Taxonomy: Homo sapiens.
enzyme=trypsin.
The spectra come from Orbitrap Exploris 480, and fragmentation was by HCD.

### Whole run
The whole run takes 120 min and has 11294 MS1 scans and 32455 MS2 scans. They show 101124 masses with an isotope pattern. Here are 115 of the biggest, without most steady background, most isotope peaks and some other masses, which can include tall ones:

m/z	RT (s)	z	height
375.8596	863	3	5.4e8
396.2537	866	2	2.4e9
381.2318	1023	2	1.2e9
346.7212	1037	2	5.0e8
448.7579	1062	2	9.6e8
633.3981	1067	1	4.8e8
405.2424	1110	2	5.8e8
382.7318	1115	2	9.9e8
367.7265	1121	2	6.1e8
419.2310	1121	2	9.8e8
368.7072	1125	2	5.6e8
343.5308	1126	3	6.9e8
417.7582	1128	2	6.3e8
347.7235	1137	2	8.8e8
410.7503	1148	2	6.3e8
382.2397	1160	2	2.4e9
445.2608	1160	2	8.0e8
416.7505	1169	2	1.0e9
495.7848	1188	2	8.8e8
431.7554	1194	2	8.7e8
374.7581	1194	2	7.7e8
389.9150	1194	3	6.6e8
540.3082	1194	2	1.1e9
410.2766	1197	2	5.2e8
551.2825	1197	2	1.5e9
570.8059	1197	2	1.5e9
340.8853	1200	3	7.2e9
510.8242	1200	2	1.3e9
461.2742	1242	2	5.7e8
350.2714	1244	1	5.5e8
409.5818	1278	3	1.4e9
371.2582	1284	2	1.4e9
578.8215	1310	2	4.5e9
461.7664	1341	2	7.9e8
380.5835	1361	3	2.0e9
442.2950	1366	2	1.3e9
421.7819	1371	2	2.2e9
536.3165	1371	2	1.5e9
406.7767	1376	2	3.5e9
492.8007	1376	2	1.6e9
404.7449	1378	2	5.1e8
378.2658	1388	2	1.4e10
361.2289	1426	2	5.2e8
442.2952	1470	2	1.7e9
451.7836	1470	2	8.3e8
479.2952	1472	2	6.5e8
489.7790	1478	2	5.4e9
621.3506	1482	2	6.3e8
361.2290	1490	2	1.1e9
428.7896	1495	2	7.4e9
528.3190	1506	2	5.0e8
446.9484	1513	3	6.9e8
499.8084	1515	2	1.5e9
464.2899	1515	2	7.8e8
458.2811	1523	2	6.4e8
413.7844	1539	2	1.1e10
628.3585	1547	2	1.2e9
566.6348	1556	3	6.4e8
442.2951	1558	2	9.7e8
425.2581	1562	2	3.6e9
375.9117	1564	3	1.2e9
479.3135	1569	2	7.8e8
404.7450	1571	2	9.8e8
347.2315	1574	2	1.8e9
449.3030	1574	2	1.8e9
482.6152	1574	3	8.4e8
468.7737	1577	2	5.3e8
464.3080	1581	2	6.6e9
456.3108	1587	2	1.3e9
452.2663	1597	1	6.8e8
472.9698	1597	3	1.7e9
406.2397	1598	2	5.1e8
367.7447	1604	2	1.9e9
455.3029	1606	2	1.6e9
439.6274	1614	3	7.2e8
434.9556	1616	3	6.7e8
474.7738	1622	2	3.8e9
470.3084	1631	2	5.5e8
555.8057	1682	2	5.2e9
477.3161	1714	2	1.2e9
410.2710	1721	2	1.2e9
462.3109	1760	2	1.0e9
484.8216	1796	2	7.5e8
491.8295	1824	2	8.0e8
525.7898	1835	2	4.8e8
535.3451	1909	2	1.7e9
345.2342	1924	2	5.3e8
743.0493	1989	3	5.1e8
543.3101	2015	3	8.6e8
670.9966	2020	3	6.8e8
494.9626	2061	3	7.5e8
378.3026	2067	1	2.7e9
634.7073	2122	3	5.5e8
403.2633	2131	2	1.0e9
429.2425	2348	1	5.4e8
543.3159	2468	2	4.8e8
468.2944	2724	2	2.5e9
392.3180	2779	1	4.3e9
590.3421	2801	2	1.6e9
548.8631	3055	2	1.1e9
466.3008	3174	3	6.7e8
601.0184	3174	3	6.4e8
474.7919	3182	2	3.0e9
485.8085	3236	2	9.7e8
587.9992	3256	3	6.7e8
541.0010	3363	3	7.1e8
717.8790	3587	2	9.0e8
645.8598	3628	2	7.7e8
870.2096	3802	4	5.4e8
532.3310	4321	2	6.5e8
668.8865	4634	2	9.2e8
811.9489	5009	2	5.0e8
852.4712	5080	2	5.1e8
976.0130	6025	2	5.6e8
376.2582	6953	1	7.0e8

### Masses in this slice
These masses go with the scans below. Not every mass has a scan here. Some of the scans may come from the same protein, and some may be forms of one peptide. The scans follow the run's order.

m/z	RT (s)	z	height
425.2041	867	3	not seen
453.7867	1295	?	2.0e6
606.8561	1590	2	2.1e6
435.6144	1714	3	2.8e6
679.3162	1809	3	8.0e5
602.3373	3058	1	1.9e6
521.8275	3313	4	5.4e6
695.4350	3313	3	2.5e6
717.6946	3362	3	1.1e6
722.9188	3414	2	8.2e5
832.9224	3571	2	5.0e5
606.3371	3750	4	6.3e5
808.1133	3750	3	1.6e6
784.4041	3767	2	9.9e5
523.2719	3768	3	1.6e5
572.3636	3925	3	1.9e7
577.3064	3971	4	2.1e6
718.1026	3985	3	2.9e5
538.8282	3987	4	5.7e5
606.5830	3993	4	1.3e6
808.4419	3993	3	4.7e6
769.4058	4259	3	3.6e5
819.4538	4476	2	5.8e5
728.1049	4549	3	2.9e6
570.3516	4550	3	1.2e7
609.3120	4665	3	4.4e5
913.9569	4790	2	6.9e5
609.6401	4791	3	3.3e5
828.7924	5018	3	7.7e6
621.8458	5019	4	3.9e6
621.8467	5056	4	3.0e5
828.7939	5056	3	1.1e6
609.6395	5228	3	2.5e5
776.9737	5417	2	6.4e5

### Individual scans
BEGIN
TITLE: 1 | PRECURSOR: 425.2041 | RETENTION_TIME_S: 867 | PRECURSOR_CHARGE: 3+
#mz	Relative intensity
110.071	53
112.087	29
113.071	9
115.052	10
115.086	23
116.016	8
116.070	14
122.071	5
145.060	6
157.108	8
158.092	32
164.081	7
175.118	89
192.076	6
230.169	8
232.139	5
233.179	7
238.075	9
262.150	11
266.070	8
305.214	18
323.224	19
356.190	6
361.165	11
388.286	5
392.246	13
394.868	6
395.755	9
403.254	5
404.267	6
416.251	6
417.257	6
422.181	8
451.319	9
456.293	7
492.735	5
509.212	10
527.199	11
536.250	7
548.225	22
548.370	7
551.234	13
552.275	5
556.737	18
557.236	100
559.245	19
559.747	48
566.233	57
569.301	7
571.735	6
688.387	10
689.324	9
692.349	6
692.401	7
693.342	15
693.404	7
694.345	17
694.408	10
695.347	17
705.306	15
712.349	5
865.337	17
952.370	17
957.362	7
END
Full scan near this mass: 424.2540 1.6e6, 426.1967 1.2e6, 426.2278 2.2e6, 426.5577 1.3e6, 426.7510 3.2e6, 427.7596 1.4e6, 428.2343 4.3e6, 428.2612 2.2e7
What it could be:
1. (+304.21)-SC(+57.02)RGSC(+57.02)SR, 0.95
Source protein: Fibrinogen alpha chain (FGA, P02671)
Annotation: 112.09 -> immonium R-NH3, 157.11 -> y1-H2O, 158.09 -> y1-NH3, 175.12 -> y1, 262.15 -> y2, 305.21 -> intact tag, 392.25 -> b1, 422.18 -> y3, 509.21 -> y4, 548.23 -> y5-H2O, 552.28 -> b2, 566.23 -> y5, 705.31 -> y6-NH3, 865.34 -> y7-NH3

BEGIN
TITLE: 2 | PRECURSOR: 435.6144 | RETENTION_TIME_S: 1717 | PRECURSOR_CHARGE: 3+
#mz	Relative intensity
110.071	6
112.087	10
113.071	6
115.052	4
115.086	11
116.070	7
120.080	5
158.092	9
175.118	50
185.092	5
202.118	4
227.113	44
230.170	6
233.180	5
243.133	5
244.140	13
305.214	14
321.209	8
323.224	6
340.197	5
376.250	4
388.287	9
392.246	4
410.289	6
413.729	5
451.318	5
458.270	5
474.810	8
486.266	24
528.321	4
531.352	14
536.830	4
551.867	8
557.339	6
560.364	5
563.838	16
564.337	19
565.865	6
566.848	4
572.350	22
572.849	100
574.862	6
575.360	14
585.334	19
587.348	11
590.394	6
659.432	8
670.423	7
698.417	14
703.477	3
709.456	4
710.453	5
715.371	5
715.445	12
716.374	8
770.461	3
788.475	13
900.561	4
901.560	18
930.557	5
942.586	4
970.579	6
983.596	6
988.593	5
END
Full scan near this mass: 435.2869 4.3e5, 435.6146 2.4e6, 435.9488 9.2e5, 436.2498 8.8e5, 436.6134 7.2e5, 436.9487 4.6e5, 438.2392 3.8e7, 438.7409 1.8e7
What it could be:
1. SRIEVLK(+304.21)R, 0.99
Source protein: Fibrinogen alpha chain (FGA, P02671)
Annotation: 112.09 -> immonium R-NH3, 158.09 -> y1-NH3, 175.12 -> y1, 227.11 -> b2-NH3, 244.14 -> b2, 305.21 -> intact tag, 340.20 -> b3-NH3, 410.29 -> y4++, 458.27 -> a4, 474.81 -> y5++, 486.27 -> b4, 531.35 -> y6++, 557.34 -> a5, 565.87 -> b7++, 585.33 -> b5, 590.39 -> y2-NH3, 670.42 -> a6, 698.42 -> b6, 703.48 -> y3-NH3

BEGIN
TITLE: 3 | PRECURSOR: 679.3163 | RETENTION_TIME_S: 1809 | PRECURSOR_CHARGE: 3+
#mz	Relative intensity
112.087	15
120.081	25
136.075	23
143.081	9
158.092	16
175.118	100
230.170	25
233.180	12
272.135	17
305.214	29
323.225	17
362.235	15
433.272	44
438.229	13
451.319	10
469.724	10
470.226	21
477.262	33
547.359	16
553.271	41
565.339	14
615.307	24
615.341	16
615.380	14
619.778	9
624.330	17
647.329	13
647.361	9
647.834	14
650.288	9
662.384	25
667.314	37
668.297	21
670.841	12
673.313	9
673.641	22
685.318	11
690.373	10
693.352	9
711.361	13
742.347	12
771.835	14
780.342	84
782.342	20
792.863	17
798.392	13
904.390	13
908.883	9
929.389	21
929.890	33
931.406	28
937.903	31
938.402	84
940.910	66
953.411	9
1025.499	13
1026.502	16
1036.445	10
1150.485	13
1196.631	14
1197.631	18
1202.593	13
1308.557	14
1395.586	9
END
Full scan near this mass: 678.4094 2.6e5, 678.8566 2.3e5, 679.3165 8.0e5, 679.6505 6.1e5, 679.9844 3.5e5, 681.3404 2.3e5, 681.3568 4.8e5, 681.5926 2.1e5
What it could be:
1. (+304.21)-GDFSSANN(+0.98)RDNTYNR, 0.98
Source protein: Fibrinogen alpha chain (FGA, P02671)
Annotation: 112.09 -> immonium R-NH3, 120.08 -> immonium F, 136.08 -> immonium Y, 158.09 -> y1-NH3, 175.12 -> y1, 272.14 -> y2-NH3, 305.21 -> intact tag, 362.24 -> b1, 469.72 -> y7++, 477.26 -> b2, 553.27 -> y4, 619.78 -> y10++, 624.33 -> b3, 650.29 -> y5-NH3, 667.31 -> y5, 673.31 -> precursor-H2O+++, 673.64 -> precursor-NH3+++, 685.32 -> b10++, 693.35 -> b4-H2O, 711.36 -> b4, 771.84 -> y13-NH3++, 780.34 -> y13++, 782.34 -> y6, 792.86 -> b12++, 798.39 -> b5, 1036.45 -> y8-NH3, 1150.49 -> y9-NH3, 1308.56 -> y11-NH3, 1395.59 -> y12-NH3

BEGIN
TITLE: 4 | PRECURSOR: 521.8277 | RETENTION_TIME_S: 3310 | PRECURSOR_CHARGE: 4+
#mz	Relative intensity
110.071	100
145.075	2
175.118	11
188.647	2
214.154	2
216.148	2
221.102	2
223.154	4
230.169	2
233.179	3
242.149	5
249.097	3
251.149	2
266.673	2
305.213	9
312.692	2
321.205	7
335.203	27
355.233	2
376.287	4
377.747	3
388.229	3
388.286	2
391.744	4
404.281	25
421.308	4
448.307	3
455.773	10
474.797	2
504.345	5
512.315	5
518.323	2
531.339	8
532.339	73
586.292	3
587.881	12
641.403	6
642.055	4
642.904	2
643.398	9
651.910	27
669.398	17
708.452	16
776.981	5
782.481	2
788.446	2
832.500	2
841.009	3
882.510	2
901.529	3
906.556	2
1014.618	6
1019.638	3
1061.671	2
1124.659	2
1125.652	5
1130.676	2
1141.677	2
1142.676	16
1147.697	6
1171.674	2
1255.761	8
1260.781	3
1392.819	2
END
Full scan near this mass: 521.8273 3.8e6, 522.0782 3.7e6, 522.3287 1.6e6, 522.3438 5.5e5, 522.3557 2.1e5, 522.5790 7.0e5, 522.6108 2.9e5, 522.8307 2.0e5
What it could be:
1. (+304.21)-VQHIQLLQK(+304.21)NVR, 0.99
Source protein: Fibrinogen alpha chain (FGA, P02671)
Annotation: 110.07 -> immonium H, 175.12 -> y1, 214.15 -> int(IQ-CO), 223.15 -> int(HI-CO), 242.15 -> int(IQ), 251.15 -> int(HI), 305.21 -> intact tag, 335.20 -> b3++, 355.23 -> int(IQL), 376.29 -> a1, 388.23 -> y3, 391.74 -> b4++, 404.28 -> b1, 455.77 -> b5++, 474.80 -> y5++, 504.35 -> a2, 512.32 -> b6++, 518.32 -> y10+++, 531.34 -> y6++, 532.34 -> b2, 587.88 -> y7++, 641.40 -> a3, 643.40 -> y8-NH3++, 651.91 -> y8++, 669.40 -> b3, 708.45 -> y9++, 776.98 -> y10++, 782.48 -> b4, 832.50 -> y11-NH3++, 841.01 -> y11++, 1061.67 -> y6

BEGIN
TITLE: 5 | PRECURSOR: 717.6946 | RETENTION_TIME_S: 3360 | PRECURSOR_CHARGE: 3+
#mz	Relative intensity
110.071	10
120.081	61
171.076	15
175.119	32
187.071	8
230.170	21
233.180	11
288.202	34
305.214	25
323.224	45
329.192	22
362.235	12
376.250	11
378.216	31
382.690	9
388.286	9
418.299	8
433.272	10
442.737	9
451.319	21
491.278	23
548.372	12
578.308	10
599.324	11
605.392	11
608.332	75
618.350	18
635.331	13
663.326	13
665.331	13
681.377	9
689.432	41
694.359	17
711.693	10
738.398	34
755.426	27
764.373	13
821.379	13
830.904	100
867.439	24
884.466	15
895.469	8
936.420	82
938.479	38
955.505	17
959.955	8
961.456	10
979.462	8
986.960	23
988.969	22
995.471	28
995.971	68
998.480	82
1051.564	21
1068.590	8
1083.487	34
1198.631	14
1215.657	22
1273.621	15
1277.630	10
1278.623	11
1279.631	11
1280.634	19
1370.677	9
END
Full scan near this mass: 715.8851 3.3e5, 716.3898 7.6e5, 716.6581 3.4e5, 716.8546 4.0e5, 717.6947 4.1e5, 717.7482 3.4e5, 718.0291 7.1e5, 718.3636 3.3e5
What it could be:
1. (+304.21)-ADSGEGDFLAEGGGVRGPR, 0.99
Source protein: Fibrinogen alpha chain (FGA, P02671)
Annotation: 120.08 -> immonium F, 175.12 -> y1, 187.07 -> int(GE), 305.21 -> intact tag, 329.19 -> y3, 376.25 -> b1, 378.22 -> y8++, 442.74 -> y9++, 491.28 -> b2, 578.31 -> b3, 599.32 -> y12-H2O++, 608.33 -> y12++, 635.33 -> b4, 681.38 -> y7-NH3, 694.36 -> y14++, 711.69 -> precursor-H2O+++, 738.40 -> y8-NH3, 755.43 -> y8, 764.37 -> b5, 830.90 -> y17++, 867.44 -> y9-NH3, 884.47 -> y9, 936.42 -> b7, 938.48 -> y10-NH3, 955.51 -> y10, 1051.56 -> y11-NH3, 1068.59 -> y11, 1083.49 -> b8, 1198.63 -> y12-NH3, 1215.66 -> y12, 1370.68 -> y14-NH3

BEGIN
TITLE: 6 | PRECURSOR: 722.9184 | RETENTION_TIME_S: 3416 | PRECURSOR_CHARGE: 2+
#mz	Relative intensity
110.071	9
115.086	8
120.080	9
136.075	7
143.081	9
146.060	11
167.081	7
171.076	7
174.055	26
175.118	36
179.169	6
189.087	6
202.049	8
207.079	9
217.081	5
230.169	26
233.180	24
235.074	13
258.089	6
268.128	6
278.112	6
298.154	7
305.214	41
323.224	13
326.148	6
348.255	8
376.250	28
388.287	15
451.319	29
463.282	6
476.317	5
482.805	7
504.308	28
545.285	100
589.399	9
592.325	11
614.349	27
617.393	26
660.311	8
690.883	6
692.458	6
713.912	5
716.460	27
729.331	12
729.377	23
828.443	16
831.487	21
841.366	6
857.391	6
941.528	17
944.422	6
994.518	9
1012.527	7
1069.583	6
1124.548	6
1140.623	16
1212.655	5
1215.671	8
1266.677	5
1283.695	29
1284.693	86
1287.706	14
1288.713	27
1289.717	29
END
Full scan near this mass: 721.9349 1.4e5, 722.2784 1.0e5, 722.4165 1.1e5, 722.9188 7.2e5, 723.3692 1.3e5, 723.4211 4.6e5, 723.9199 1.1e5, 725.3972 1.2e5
What it could be:
1. (+304.21)-AQLVDM(+31.99)K(+304.21), 0.90
Source protein: Fibrinogen alpha chain (FGA, P02671)
Annotation: 305.21 -> intact tag, 348.26 -> a1, 376.25 -> b1, 451.32 -> y1, 476.32 -> a2, 504.31 -> b2, 589.40 -> a3, 614.35 -> y2, 617.39 -> b3, 713.91 -> precursor-H2O++, 716.46 -> b4, 729.38 -> y3, 828.44 -> y4, 831.49 -> b5, 941.53 -> y5, 994.52 -> b6, 1069.58 -> y6

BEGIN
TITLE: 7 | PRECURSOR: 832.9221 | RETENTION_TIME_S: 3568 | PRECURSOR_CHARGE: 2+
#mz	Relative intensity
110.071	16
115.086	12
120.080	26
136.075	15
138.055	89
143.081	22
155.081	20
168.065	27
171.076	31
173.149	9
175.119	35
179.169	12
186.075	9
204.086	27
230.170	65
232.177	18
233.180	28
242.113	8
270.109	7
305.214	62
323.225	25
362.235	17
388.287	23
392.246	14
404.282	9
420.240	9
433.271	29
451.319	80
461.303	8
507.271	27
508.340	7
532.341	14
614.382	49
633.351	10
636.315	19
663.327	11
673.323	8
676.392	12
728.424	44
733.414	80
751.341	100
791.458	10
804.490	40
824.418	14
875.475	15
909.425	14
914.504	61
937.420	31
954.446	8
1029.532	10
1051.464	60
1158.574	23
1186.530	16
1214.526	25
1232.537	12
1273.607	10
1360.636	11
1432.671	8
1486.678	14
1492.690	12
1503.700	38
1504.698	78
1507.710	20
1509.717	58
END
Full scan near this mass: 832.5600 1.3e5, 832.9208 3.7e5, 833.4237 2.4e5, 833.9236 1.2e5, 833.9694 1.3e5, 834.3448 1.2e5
What it could be:
1. (+304.21)-SDEDWNYK(+304.21), 0.99
Source protein: Fibrinogen alpha chain (FGA, P02671)
Annotation: 136.08 -> immonium Y, 305.21 -> intact tag, 392.25 -> b1, 451.32 -> y1, 507.27 -> b2, 614.38 -> y2, 636.32 -> b3, 728.42 -> y3, 751.34 -> b4, 909.43 -> a5, 914.50 -> y4, 937.42 -> b5, 1029.53 -> y5, 1051.46 -> b6, 1158.57 -> y6, 1186.53 -> a7, 1214.53 -> b7, 1273.61 -> y7

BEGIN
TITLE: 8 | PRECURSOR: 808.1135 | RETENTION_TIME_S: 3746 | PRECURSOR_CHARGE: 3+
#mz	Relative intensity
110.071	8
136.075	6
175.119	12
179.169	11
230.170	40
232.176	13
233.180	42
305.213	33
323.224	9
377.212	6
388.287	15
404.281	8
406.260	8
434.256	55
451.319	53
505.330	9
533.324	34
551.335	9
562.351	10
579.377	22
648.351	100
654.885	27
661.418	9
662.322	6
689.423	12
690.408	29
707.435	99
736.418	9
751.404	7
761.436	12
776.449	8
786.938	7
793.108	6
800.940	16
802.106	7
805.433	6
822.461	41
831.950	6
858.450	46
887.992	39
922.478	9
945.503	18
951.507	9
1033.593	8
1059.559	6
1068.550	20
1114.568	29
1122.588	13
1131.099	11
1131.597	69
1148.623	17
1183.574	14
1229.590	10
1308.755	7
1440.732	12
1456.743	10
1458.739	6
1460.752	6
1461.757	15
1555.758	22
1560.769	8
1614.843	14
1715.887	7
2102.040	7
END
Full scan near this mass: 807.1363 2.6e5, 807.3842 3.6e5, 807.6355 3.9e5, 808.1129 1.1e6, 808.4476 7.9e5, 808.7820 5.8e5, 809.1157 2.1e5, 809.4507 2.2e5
What it could be:
1. (+304.21)-EVDLK(+304.21)DYEDQQK(+304.21), 0.99
Source protein: Fibrinogen alpha chain (FGA, P02671)
Annotation: 136.08 -> immonium Y, 305.21 -> intact tag, 406.26 -> a1, 434.26 -> b1, 451.32 -> y1, 505.33 -> a2, 533.32 -> b2, 562.35 -> y2-NH3, 579.38 -> y2, 648.35 -> b3, 654.89 -> b6++, 661.42 -> int(DLK(+304.21)), 689.42 -> y3-H2O, 690.41 -> y3-NH3, 707.44 -> y3, 736.42 -> b7++, 761.44 -> b4, 776.45 -> int(DLK(+304.21)D), 800.94 -> b8++, 802.11 -> precursor-H2O+++, 805.43 -> y4-NH3, 822.46 -> y4, 858.45 -> b9++, 887.99 -> y9++, 922.48 -> b10++, 945.50 -> y10++, 951.51 -> y5, 1114.57 -> y6, 1229.59 -> y7, 1308.76 -> b6, 1715.89 -> b9

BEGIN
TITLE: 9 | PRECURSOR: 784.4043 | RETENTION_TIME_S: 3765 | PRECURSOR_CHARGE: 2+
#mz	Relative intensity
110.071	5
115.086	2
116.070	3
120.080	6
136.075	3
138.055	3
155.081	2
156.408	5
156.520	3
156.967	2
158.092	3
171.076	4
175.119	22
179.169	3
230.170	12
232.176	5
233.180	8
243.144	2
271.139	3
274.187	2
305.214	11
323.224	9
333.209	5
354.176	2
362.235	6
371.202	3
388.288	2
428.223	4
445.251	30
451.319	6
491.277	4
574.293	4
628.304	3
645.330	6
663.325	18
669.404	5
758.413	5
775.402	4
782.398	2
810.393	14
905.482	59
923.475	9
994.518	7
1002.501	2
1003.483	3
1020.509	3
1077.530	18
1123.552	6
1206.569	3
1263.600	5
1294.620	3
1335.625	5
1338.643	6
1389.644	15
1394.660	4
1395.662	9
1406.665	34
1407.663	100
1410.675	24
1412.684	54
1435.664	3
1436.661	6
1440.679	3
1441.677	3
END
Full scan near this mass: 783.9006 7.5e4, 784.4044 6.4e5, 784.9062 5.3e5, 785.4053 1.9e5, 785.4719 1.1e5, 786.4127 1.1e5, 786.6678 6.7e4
What it could be:
1. (+304.21)-GEGDFLAEGGGVR, 0.99
Source protein: Fibrinogen alpha chain (FGA, P02671)
Annotation: 120.08 -> immonium F, 158.09 -> y1-NH3, 175.12 -> y1, 271.14 -> int(GGGV), 274.19 -> y2, 305.21 -> intact tag, 362.24 -> b1, 371.20 -> y4-NH3, 428.22 -> y5-NH3, 445.25 -> y5, 491.28 -> b2, 574.29 -> y6, 628.30 -> y7-NH3, 645.33 -> y7, 663.33 -> b4, 758.41 -> y8, 775.40 -> precursor-H2O++, 782.40 -> a5, 810.39 -> b5, 905.48 -> y9, 923.48 -> b6, 994.52 -> b7, 1002.50 -> y10-H2O, 1003.48 -> y10-NH3, 1020.51 -> y10, 1077.53 -> y11, 1123.55 -> b8, 1206.57 -> y12, 1294.62 -> b11

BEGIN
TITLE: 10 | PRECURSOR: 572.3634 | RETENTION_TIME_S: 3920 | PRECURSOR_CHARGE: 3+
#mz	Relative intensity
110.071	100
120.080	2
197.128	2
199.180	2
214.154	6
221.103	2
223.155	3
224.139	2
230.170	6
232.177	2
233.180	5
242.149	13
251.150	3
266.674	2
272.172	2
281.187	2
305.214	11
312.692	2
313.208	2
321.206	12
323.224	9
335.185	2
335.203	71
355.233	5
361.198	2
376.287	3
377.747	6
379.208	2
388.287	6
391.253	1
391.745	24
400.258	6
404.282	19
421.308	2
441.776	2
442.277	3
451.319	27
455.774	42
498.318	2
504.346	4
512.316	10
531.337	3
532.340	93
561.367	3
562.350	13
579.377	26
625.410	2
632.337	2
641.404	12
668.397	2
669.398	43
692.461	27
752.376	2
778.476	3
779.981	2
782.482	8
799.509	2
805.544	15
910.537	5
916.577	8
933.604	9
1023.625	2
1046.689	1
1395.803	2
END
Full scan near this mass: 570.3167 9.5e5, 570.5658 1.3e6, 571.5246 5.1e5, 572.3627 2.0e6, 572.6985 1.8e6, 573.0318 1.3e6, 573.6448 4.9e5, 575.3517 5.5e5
Against scan 4, the neutral mass is about 369.21 Da lighter. The peaks in common include scan 4's b1, b2, b3, b3++, b4, b4++, b5++ and b6++. Shifted by that mass: that scan's y6 to 692.46 (y3 here).
What it could be:
1. (+304.21)-VQHIQLLQK(+304.21), 0.99
Source protein: Fibrinogen alpha chain (FGA, P02671)
Annotation: 110.07 -> immonium H, 214.15 -> int(IQ-CO), 223.16 -> int(HI-CO), 242.15 -> int(IQ), 251.15 -> int(HI), 305.21 -> intact tag, 335.20 -> b3++, 355.23 -> int(IQL), 376.29 -> a1, 379.21 -> int(QHI), 391.75 -> b4++, 404.28 -> b1, 451.32 -> y1, 455.77 -> b5++, 504.35 -> a2, 512.32 -> b6++, 532.34 -> b2, 561.37 -> y2-H2O, 562.35 -> y2-NH3, 579.38 -> y2, 641.40 -> a3, 669.40 -> b3, 692.46 -> y3, 782.48 -> b4, 805.54 -> y4, 910.54 -> b5, 916.58 -> y5-NH3, 933.60 -> y5, 1023.63 -> b6, 1046.69 -> y6

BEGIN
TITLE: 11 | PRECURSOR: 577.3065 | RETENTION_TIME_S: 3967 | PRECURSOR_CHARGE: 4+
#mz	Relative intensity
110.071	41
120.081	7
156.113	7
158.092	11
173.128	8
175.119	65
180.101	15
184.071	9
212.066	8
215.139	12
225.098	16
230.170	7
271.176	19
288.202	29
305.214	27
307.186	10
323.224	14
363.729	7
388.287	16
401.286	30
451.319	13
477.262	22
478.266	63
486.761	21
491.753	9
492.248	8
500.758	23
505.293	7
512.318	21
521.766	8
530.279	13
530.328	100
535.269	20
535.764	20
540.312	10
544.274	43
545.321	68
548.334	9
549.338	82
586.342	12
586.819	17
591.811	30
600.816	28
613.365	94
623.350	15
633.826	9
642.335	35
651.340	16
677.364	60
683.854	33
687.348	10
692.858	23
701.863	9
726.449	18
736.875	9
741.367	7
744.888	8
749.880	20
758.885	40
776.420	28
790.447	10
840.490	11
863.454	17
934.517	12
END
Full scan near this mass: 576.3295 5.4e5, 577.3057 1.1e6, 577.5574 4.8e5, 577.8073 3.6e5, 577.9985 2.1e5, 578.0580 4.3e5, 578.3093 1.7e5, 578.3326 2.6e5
What it could be:
1. NNK(+304.21)DSHSLTTNIM(+15.99)EILR, 0.99
Source protein: Fibrinogen alpha chain (FGA, P02671)
Annotation: 110.07 -> immonium H, 158.09 -> y1-NH3, 175.12 -> y1, 212.07 -> b2-NH3, 215.14 -> int(LT), 225.10 -> int(SH), 271.18 -> y2-NH3, 288.20 -> y2, 305.21 -> intact tag, 401.29 -> y3, 491.75 -> b6-H2O++, 492.25 -> b6-NH3++, 500.76 -> b6++, 512.32 -> y4-H2O, 530.33 -> y4, 535.27 -> b7-H2O++, 535.76 -> b7-NH3++, 544.27 -> b7++, 548.33 -> int(K(+304.21)D), 591.81 -> b8-H2O++, 600.82 -> b8++, 613.37 -> y5-CH4SO, 642.34 -> b9-H2O++, 651.34 -> b9++, 677.36 -> y5, 692.86 -> b10-H2O++, 701.86 -> b10++, 726.45 -> y6-CH4SO, 749.88 -> b11-H2O++, 758.89 -> b11++, 776.42 -> b4, 790.45 -> y6, 840.49 -> y7-CH4SO, 863.45 -> b5

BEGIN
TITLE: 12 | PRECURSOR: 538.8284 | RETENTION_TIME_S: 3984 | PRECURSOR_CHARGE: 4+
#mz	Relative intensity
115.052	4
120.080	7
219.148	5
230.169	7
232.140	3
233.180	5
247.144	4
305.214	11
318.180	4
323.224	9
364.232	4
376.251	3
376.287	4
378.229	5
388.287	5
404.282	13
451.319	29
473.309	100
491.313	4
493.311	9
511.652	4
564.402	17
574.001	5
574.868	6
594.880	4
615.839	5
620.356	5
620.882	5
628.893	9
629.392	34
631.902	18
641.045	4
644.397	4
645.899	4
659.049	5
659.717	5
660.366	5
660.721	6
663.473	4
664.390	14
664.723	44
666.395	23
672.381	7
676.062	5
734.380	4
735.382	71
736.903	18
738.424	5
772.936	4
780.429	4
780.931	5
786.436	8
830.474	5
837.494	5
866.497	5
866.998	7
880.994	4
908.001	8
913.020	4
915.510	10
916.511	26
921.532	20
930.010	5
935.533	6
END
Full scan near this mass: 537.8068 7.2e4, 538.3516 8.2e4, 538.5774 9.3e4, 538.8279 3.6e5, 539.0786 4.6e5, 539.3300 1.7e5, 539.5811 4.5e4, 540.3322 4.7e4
What it could be:
1. (+304.21)-VSEDLRSRIEVLK(+304.21), 0.99
Source protein: Fibrinogen alpha chain (FGA, P02671)
Annotation: 305.21 -> intact tag, 376.29 -> a1, 404.28 -> b1, 451.32 -> y1, 473.31 -> y9+++, 491.31 -> b2, 511.65 -> y10+++, 564.40 -> y2, 574.87 -> y7++, 615.84 -> b8-NH3++, 620.36 -> b3, 663.47 -> y3, 672.38 -> b9-NH3++, 735.38 -> b4, 736.90 -> b10-NH3++, 786.44 -> b11-NH3++, 866.50 -> y12-NH3++, 867.00 -> y12-NH3++ iso1

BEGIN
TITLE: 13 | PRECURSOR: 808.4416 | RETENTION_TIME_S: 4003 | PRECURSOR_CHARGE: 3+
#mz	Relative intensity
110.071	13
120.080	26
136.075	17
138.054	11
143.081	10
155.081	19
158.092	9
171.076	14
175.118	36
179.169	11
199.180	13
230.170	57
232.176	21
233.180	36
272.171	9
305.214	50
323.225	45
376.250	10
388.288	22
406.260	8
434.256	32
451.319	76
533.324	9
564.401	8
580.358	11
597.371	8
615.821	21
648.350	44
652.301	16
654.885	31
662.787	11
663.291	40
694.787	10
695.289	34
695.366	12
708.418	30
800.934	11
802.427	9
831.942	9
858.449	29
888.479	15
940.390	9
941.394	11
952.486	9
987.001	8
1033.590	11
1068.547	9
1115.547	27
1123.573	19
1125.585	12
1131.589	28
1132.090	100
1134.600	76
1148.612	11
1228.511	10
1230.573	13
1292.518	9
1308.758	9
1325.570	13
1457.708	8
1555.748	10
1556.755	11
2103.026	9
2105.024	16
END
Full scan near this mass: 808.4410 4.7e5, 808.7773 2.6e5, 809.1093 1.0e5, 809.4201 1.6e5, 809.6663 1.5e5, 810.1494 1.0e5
Relative to scan 8, this peptide measures about 0.98 Da heavier. Shared peaks include that scan's b1, b2, b3, b6, b6++, b8++, b9++ and y1. Shifted by that mass: scan 8's y2 to 580.36, y3 to 708.42, y5 to 952.49, y6 to 1115.55, y7 to 1230.57.
What it could be:
1. (+304.21)-EVDLK(+304.21)DYEDQQ(+0.98)K(+304.21), 0.98
Source protein: Fibrinogen alpha chain (FGA, P02671)
Annotation: 136.08 -> immonium Y, 305.21 -> intact tag, 406.26 -> a1, 434.26 -> b1, 451.32 -> y1, 533.32 -> b2, 580.36 -> y2, 597.37 -> b5++, 648.35 -> b3, 654.89 -> b6++, 708.42 -> y3, 800.93 -> b8++, 802.43 -> precursor-H2O+++, 831.94 -> y8++, 858.45 -> b9++, 888.48 -> y9++, 952.49 -> y5, 987.00 -> b11++, 1115.55 -> y6, 1230.57 -> y7, 1308.76 -> b6

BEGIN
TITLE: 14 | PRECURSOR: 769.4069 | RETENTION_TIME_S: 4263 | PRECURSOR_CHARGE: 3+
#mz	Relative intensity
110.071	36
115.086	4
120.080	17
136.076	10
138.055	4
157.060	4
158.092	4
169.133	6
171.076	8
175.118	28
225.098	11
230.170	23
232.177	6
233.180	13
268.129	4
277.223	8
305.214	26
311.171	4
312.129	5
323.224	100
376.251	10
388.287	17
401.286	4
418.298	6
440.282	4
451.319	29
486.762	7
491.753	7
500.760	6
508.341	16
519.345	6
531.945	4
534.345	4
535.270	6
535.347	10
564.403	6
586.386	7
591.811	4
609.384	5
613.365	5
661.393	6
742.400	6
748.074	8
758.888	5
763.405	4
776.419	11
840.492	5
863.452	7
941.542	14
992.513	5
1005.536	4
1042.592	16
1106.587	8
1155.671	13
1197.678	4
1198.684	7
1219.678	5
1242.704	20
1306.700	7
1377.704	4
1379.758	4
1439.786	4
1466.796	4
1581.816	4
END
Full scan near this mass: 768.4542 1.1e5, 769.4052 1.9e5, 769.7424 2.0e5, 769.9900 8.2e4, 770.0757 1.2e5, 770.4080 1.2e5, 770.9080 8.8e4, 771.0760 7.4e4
The same neutral mass as scan 11, at another charge, but 5 min later. Recurring here: that scan's b4, b5, b6++, b11++, y1 and y3.
What it could be:
1. NNK(+304.21)DSHSLTTNIM(+15.99)EILR, 0.99
Source protein: Fibrinogen alpha chain (FGA, P02671)
Annotation: 110.07 -> immonium H, 158.09 -> y1-NH3, 175.12 -> y1, 305.21 -> intact tag, 312.13 -> int(SHS), 401.29 -> y3, 491.75 -> b6-H2O++, 500.76 -> b6++, 535.27 -> b7-H2O++, 591.81 -> b8-H2O++, 613.37 -> y5-CH4SO, 661.39 -> b3, 748.07 -> precursor-CH4SO+++, 758.89 -> b11++, 763.41 -> precursor-H2O+++, 776.42 -> b4, 840.49 -> y7-CH4SO, 863.45 -> b5, 941.54 -> y8-CH4SO, 1005.54 -> y8, 1042.59 -> y9-CH4SO, 1106.59 -> y9, 1155.67 -> y10-CH4SO, 1219.68 -> y10, 1242.70 -> y11-CH4SO, 1306.70 -> y11, 1379.76 -> y12-CH4SO, 1466.80 -> y13-CH4SO, 1581.82 -> y14-CH4SO

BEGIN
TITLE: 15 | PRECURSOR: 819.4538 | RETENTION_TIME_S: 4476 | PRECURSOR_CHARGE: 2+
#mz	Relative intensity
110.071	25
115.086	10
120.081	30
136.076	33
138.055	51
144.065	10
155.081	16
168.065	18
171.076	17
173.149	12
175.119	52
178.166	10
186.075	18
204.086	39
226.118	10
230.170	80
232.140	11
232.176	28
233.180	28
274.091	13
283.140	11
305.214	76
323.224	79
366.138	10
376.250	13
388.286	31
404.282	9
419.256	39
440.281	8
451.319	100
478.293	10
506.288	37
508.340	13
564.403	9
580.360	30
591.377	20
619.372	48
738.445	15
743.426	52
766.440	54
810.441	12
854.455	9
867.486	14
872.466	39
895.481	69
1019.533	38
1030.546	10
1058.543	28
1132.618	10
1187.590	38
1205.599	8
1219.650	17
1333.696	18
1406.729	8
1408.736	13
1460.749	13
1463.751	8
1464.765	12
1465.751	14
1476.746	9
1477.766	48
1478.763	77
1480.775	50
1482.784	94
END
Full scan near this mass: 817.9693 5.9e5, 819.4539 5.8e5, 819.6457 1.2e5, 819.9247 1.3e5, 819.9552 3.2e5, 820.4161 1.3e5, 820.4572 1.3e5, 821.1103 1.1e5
What it could be:
1. (+304.21)-NSLFEYQ(+0.98)K(+304.21), 0.99
Source protein: Fibrinogen alpha chain (FGA, P02671)
Annotation: 120.08 -> immonium F, 136.08 -> immonium Y, 305.21 -> intact tag, 419.26 -> b1, 451.32 -> y1, 478.29 -> a2, 506.29 -> b2, 580.36 -> y2, 591.38 -> a3, 619.37 -> b3, 738.45 -> a4, 743.43 -> y3, 766.44 -> b4, 810.44 -> precursor-H2O++, 854.46 -> y4-H2O, 867.49 -> a5, 872.47 -> y4, 895.48 -> b5, 1019.53 -> y5, 1030.55 -> a6, 1058.54 -> b6, 1132.62 -> y6, 1187.59 -> b7, 1219.65 -> y7

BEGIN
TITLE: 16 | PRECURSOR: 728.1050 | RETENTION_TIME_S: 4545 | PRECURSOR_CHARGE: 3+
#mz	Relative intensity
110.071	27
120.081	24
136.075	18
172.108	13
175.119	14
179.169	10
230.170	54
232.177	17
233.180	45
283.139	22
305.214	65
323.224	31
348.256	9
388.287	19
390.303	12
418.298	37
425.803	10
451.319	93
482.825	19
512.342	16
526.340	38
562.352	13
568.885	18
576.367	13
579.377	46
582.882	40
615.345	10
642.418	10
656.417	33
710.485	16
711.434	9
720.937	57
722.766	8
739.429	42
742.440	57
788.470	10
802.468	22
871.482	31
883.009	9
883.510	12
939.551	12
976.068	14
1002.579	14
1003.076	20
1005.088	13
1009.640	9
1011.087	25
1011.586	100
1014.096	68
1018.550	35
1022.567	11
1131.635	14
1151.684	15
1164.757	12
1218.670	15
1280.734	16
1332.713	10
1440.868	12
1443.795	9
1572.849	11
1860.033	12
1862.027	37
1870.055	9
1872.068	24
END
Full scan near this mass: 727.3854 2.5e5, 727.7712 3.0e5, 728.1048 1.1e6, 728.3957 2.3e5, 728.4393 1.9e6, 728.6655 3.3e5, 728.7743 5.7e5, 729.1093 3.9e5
What it could be:
1. (+304.21)-LK(+304.21)NSLFEYQK(+304.21), 0.99
Source protein: Fibrinogen alpha chain (FGA, P02671)
Annotation: 120.08 -> immonium F, 136.08 -> immonium Y, 305.21 -> intact tag, 390.30 -> a1, 418.30 -> b1, 425.80 -> b2++, 451.32 -> y1, 482.83 -> b3++, 526.34 -> b4++, 562.35 -> y2-NH3, 579.38 -> y2, 582.88 -> b5++, 656.42 -> b6++, 720.94 -> b7++, 742.44 -> y3, 802.47 -> b8++, 871.48 -> y4, 883.01 -> y9++, 883.51 -> y9++ iso1, 1018.55 -> y5, 1131.64 -> y6, 1164.76 -> b5, 1218.67 -> y7, 1332.71 -> y8, 1440.87 -> b7

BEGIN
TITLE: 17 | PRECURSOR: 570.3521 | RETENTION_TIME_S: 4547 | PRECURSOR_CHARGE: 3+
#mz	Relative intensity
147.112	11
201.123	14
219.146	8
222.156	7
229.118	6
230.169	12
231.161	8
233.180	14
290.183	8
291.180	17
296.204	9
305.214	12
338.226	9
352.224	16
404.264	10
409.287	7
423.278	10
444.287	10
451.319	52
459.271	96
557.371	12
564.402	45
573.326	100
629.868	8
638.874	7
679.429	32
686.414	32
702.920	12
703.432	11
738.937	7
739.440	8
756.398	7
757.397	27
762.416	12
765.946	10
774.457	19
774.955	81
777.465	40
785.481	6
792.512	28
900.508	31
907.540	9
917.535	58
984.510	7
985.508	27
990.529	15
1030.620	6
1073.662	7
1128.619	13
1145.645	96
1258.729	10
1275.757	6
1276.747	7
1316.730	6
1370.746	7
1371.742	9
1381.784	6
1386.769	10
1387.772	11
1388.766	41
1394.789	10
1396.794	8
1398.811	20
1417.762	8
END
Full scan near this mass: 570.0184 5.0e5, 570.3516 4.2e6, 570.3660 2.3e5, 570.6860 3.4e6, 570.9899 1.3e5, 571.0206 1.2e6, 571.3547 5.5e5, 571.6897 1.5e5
What it could be:
1. (+304.21)-RLEVDIDIK(+304.21), 0.99
Source protein: Fibrinogen alpha chain (FGA, P02671)
Annotation: 201.12 -> int(EV-CO), 229.12 -> int(EV), 231.16 -> b1++, 305.21 -> intact tag, 352.22 -> b3++, 451.32 -> y1, 459.27 -> b5++, 557.37 -> b2-NH3, 564.40 -> y2, 573.33 -> b7++, 629.87 -> b8++, 679.43 -> y3, 686.41 -> b3-NH3, 785.48 -> b4-NH3, 792.51 -> y4, 900.51 -> b5-NH3, 907.54 -> y5, 917.54 -> b5, 1030.62 -> b6, 1128.62 -> b7-NH3, 1145.65 -> b7, 1258.73 -> b8

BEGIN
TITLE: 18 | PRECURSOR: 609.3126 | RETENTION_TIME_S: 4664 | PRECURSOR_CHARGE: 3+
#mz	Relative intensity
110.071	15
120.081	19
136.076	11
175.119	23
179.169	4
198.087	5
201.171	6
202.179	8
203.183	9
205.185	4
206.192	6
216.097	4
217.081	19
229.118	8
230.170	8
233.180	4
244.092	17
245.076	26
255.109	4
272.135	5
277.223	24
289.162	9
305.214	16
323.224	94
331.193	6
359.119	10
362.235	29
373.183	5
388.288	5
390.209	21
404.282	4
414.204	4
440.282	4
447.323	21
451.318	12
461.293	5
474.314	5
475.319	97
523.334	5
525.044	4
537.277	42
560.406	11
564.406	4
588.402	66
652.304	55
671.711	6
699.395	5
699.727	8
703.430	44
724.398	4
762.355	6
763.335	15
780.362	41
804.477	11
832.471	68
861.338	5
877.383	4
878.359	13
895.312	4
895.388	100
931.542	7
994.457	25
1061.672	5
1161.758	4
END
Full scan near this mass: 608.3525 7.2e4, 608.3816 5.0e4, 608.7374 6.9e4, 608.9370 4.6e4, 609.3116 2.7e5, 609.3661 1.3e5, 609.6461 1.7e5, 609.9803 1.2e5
What it could be:
1. (+304.21)-GLIDEVN(+0.98)QDFTNR, 0.99
Source protein: Fibrinogen alpha chain (FGA, P02671)
Annotation: 120.08 -> immonium F, 175.12 -> y1, 198.09 -> int(TN-H2O), 216.10 -> int(TN), 217.08 -> int(DE-CO), 229.12 -> int(ID), 244.09 -> int(N(+0.98)Q), 245.08 -> int(DE), 272.14 -> y2-NH3, 289.16 -> y2, 305.21 -> intact tag, 359.12 -> int(N(+0.98)QD), 362.24 -> b1, 373.18 -> y3-NH3, 390.21 -> y3, 447.32 -> a2, 475.32 -> b2, 537.28 -> y4, 560.41 -> a3, 588.40 -> b3, 652.30 -> y5, 703.43 -> b4, 762.36 -> y6-H2O, 763.34 -> y6-NH3, 780.36 -> y6, 804.48 -> a5, 832.47 -> b5, 877.38 -> y7-H2O, 878.36 -> y7-NH3, 895.39 -> y7, 931.54 -> b6, 994.46 -> y8

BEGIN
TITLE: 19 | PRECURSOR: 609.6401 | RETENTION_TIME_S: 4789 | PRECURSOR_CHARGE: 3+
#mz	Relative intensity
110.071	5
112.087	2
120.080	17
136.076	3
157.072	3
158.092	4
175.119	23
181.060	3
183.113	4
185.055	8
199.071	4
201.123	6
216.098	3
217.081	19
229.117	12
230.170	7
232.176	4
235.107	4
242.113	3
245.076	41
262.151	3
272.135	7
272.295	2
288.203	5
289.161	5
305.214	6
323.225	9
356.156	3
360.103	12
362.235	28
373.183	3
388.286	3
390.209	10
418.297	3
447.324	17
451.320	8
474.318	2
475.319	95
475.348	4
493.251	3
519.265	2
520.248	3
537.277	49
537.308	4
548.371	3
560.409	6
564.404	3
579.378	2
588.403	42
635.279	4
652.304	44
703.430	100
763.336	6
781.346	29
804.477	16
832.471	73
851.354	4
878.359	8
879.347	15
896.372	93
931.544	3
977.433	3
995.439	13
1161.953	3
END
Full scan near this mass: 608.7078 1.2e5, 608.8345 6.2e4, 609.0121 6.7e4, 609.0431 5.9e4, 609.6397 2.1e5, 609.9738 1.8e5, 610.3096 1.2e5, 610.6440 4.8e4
Against scan 18, this peptide measures about 0.98 Da heavier. Recurring here: scan 18's b4, b5, b6, y1, y2, y3, y4 and y5. Moved by the same mass: that scan's y6 to 781.35, y7 to 896.37, y8 to 995.44.
What it could be:
1. (+304.21)-GLIDEVN(+0.98)Q(+0.98)DFTNR, 0.99
Source protein: Fibrinogen alpha chain (FGA, P02671)
Annotation: 112.09 -> immonium R-NH3, 120.08 -> immonium F, 158.09 -> y1-NH3, 175.12 -> y1, 201.12 -> int(ID-CO), 216.10 -> int(TN), 217.08 -> int(DE-CO), 229.12 -> int(ID), 245.08 -> int(DE), 272.14 -> y2-NH3, 289.16 -> y2, 305.21 -> intact tag, 360.10 -> int(N(+0.98)Q(+0.98)D), 362.24 -> b1, 373.18 -> y3-NH3, 390.21 -> y3, 447.32 -> a2, 475.32 -> b2, 519.27 -> y4-H2O, 520.25 -> y4-NH3, 537.28 -> y4, 560.41 -> a3, 588.40 -> b3, 635.28 -> y5-NH3, 652.30 -> y5, 703.43 -> b4, 763.34 -> y6-H2O, 781.35 -> y6, 804.48 -> a5, 832.47 -> b5, 878.36 -> y7-H2O, 879.35 -> y7-NH3, 896.37 -> y7, 931.54 -> b6, 977.43 -> y8-H2O, 995.44 -> y8

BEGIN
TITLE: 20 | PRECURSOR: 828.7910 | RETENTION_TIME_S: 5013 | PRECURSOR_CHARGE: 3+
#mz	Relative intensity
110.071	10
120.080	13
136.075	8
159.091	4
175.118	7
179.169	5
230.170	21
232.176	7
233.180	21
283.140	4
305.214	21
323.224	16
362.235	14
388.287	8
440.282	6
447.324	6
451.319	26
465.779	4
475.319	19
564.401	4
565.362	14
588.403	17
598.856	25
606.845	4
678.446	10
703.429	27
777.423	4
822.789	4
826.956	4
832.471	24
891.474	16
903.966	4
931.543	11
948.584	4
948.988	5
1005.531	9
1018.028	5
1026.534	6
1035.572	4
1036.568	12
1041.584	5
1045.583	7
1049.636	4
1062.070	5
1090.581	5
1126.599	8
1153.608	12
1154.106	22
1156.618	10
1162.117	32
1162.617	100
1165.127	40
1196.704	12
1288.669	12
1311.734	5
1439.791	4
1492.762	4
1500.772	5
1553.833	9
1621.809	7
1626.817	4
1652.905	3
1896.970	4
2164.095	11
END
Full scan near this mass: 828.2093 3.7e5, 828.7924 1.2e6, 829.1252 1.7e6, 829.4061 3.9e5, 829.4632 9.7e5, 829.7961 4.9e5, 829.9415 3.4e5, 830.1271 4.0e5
Against scan 19, this peptide measures about 657.45 Da heavier. Shared peaks include that scan's b1, b2, b3, b4, b5 and b6. Shifted by that mass: scan 19's y7 to 1553.83 (y10 here), y8 to 1652.91 (y11 here).
What it could be:
1. (+304.21)-GLIDEVNQDFTNRINK(+304.21), 0.99
Source protein: Fibrinogen alpha chain (FGA, P02671)
Annotation: 120.08 -> immonium F, 305.21 -> intact tag, 362.24 -> b1, 447.32 -> a2, 451.32 -> y1, 475.32 -> b2, 565.36 -> y2, 588.40 -> b3, 598.86 -> y7++, 678.45 -> y3, 703.43 -> b4, 777.42 -> y10++, 822.79 -> precursor-H2O+++, 826.96 -> y11++, 832.47 -> b5, 891.47 -> y12++, 903.97 -> b13++, 931.54 -> b6, 948.58 -> y5, 948.99 -> y13++, 1005.53 -> y14++, 1045.58 -> b7, 1049.64 -> y6, 1062.07 -> y15++, 1156.62 -> b8-NH3, 1196.70 -> y7, 1288.67 -> b9, 1311.73 -> y8, 1439.79 -> y9, 1553.83 -> y10, 1652.91 -> y11, 1896.97 -> y13

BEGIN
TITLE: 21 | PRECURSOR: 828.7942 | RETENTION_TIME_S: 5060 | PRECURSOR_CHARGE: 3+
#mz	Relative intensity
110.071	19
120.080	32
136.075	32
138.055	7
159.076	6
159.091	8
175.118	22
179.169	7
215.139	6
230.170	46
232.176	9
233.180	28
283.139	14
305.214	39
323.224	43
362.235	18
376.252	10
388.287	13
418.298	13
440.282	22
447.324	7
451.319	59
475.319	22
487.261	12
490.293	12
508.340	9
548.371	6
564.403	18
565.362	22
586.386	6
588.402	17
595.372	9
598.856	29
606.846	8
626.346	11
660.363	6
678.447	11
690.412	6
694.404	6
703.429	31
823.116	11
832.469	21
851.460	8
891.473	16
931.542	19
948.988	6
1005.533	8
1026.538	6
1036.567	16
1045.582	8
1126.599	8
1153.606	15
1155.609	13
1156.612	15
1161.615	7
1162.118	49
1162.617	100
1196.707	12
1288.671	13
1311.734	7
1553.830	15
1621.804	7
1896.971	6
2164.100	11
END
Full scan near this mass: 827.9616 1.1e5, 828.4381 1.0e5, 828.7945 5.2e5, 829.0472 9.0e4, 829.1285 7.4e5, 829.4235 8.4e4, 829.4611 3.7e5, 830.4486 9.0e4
The same precursor as scan 20. Shared peaks include that scan's y7, y7++, y8, y10, y12++, y13, y13++ and y14++.
What it could be:
1. (+304.21)-GLIDEVNQDFTNRINK(+304.21), 0.99
Source protein: Fibrinogen alpha chain (FGA, P02671)
Annotation: 120.08 -> immonium F, 305.21 -> intact tag, 362.24 -> b1, 447.32 -> a2, 451.32 -> y1, 475.32 -> b2, 565.36 -> y2, 588.40 -> b3, 598.86 -> y7++, 678.45 -> y3, 703.43 -> b4, 823.12 -> precursor-NH3+++, 832.47 -> b5, 891.47 -> y12++, 931.54 -> b6, 948.99 -> y13++, 1005.53 -> y14++, 1045.58 -> b7, 1156.61 -> b8-NH3, 1196.71 -> y7, 1288.67 -> b9, 1311.73 -> y8, 1553.83 -> y10, 1896.97 -> y13

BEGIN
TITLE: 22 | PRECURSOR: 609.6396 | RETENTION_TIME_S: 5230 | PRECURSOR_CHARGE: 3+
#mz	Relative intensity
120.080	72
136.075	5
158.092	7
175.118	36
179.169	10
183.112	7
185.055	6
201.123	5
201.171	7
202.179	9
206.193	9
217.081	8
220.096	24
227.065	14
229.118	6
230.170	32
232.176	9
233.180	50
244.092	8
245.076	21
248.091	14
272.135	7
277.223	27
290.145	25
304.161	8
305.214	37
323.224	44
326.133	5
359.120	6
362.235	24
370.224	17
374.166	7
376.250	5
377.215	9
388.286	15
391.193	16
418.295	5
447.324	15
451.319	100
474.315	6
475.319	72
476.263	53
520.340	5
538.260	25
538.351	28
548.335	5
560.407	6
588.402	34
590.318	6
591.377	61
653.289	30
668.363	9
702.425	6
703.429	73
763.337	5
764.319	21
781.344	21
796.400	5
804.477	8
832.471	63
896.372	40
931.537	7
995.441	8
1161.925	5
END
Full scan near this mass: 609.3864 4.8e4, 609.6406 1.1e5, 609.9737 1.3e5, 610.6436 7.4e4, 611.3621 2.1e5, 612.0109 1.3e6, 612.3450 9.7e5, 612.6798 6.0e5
The same precursor as scan 19, but 7 min later. A modification may sit on another residue here, which would move the fragments between the two sites. Recurring here: that scan's b3, b4, b5, b6, y1, y6, y7 and y8.
What it could be:
1. (+304.21)-GLIDEVN(+0.98)QDFTN(+0.98)R, 0.99
Source protein: Fibrinogen alpha chain (FGA, P02671)
Annotation: 120.08 -> immonium F, 158.09 -> y1-NH3, 175.12 -> y1, 201.12 -> int(ID-CO), 217.08 -> int(TN(+0.98)), 227.07 -> int(DE-H2O), 229.12 -> int(ID), 244.09 -> int(N(+0.98)Q), 245.08 -> int(DE), 272.14 -> y2-H2O, 290.15 -> y2, 305.21 -> intact tag, 359.12 -> int(N(+0.98)QD), 362.24 -> b1, 374.17 -> y3-NH3, 391.19 -> y3, 447.32 -> a2, 475.32 -> b2, 538.26 -> y4, 560.41 -> a3, 588.40 -> b3, 653.29 -> y5, 703.43 -> b4, 763.34 -> y6-H2O, 764.32 -> y6-NH3, 781.34 -> y6, 804.48 -> a5, 832.47 -> b5, 896.37 -> y7, 931.54 -> b6, 995.44 -> y8

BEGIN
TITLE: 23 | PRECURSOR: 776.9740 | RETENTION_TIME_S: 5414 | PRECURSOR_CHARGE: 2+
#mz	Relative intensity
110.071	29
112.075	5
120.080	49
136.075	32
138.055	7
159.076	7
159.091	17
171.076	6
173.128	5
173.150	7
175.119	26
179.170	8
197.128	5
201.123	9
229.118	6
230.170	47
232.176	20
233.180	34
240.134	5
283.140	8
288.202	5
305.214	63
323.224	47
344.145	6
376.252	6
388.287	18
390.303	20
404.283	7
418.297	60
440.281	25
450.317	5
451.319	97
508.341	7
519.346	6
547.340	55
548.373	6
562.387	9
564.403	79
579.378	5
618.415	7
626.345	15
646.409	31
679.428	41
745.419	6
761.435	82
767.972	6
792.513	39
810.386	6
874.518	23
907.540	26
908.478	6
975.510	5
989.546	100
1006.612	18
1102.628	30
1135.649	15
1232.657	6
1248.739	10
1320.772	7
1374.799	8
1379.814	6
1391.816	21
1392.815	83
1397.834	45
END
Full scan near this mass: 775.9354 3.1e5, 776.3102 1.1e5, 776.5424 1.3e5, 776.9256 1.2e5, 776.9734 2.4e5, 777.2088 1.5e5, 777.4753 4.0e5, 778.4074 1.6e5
Compared with scan 17, the neutral mass is about 156.10 Da lighter. The peaks in common include that scan's y1, y2, y3, y4 and y5. Shifted by that mass: scan 17's b5 to 761.44 (b4 here), b6 to 874.52 (b5 here), b7 to 989.55 (b6 here), b8 to 1102.63 (b7 here).
What it could be:
1. (+304.21)-LEVDIDIK(+304.21), 0.99
Source protein: Fibrinogen alpha chain (FGA, P02671)
Annotation: 201.12 -> int(EV-CO), 229.12 -> int(EV), 305.21 -> intact tag, 344.15 -> int(EVD), 390.30 -> a1, 418.30 -> b1, 451.32 -> y1, 519.35 -> a2, 547.34 -> b2, 564.40 -> y2, 618.42 -> a3, 646.41 -> b3, 679.43 -> y3, 761.44 -> b4, 767.97 -> precursor-H2O++, 792.51 -> y4, 874.52 -> b5, 907.54 -> y5, 989.55 -> b6, 1006.61 -> y6, 1102.63 -> b7, 1135.65 -> y7

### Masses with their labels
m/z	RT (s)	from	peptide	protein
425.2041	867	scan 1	(+304.21)-SC(+57.02)RGSC(+57.02)SR	FGA
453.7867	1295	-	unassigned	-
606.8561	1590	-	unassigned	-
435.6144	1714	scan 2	SRIEVLK(+304.21)R	FGA
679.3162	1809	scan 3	(+304.21)-GDFSSANN(+0.98)RDNTYNR	FGA
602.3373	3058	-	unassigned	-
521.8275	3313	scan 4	(+304.21)-VQHIQLLQK(+304.21)NVR	FGA
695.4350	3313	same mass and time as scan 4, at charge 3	(+304.21)-VQHIQLLQK(+304.21)NVR	FGA
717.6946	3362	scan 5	(+304.21)-ADSGEGDFLAEGGGVRGPR	FGA
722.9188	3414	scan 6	(+304.21)-AQLVDM(+31.99)K(+304.21)	FGA
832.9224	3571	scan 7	(+304.21)-SDEDWNYK(+304.21)	FGA
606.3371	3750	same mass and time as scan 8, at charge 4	(+304.21)-EVDLK(+304.21)DYEDQQK(+304.21)	FGA
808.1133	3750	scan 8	(+304.21)-EVDLK(+304.21)DYEDQQK(+304.21)	FGA
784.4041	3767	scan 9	(+304.21)-GEGDFLAEGGGVR	FGA
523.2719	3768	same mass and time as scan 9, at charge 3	(+304.21)-GEGDFLAEGGGVR	FGA
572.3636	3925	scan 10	(+304.21)-VQHIQLLQK(+304.21)	FGA
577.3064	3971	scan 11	NNK(+304.21)DSHSLTTNIM(+15.99)EILR	FGA
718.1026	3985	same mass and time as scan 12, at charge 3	(+304.21)-VSEDLRSRIEVLK(+304.21)	FGA
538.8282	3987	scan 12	(+304.21)-VSEDLRSRIEVLK(+304.21)	FGA
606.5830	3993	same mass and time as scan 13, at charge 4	(+304.21)-EVDLK(+304.21)DYEDQQ(+0.98)K(+304.21)	FGA
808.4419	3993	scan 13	(+304.21)-EVDLK(+304.21)DYEDQQ(+0.98)K(+304.21)	FGA
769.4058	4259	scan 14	NNK(+304.21)DSHSLTTNIM(+15.99)EILR	FGA
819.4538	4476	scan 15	(+304.21)-NSLFEYQ(+0.98)K(+304.21)	FGA
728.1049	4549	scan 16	(+304.21)-LK(+304.21)NSLFEYQK(+304.21)	FGA
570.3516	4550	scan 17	(+304.21)-RLEVDIDIK(+304.21)	FGA
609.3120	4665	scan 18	(+304.21)-GLIDEVN(+0.98)QDFTNR	FGA
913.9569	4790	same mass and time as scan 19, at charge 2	(+304.21)-GLIDEVN(+0.98)Q(+0.98)DFTNR	FGA
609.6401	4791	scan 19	(+304.21)-GLIDEVN(+0.98)Q(+0.98)DFTNR	FGA
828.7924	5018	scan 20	(+304.21)-GLIDEVNQDFTNRINK(+304.21)	FGA
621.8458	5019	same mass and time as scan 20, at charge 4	(+304.21)-GLIDEVNQDFTNRINK(+304.21)	FGA
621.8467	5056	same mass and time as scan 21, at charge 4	(+304.21)-GLIDEVNQDFTNRINK(+304.21)	FGA
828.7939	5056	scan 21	(+304.21)-GLIDEVNQDFTNRINK(+304.21)	FGA
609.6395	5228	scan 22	(+304.21)-GLIDEVN(+0.98)QDFTN(+0.98)R	FGA
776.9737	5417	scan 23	(+304.21)-LEVDIDIK(+304.21)	FGA

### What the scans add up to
- Scans 1, 2, 3, 4, 5, 6, 7, 8, 9, 10, 11, 12, 13, 14, 15, 16, 17, 18, 19, 20, 21, 22 and 23: 18 peptides of Fibrinogen alpha chain (FGA, P02671). These scans cover residues 20-38, 56-63, 72-143, 149-176, 179-186 and 191-202 of its 866 residues.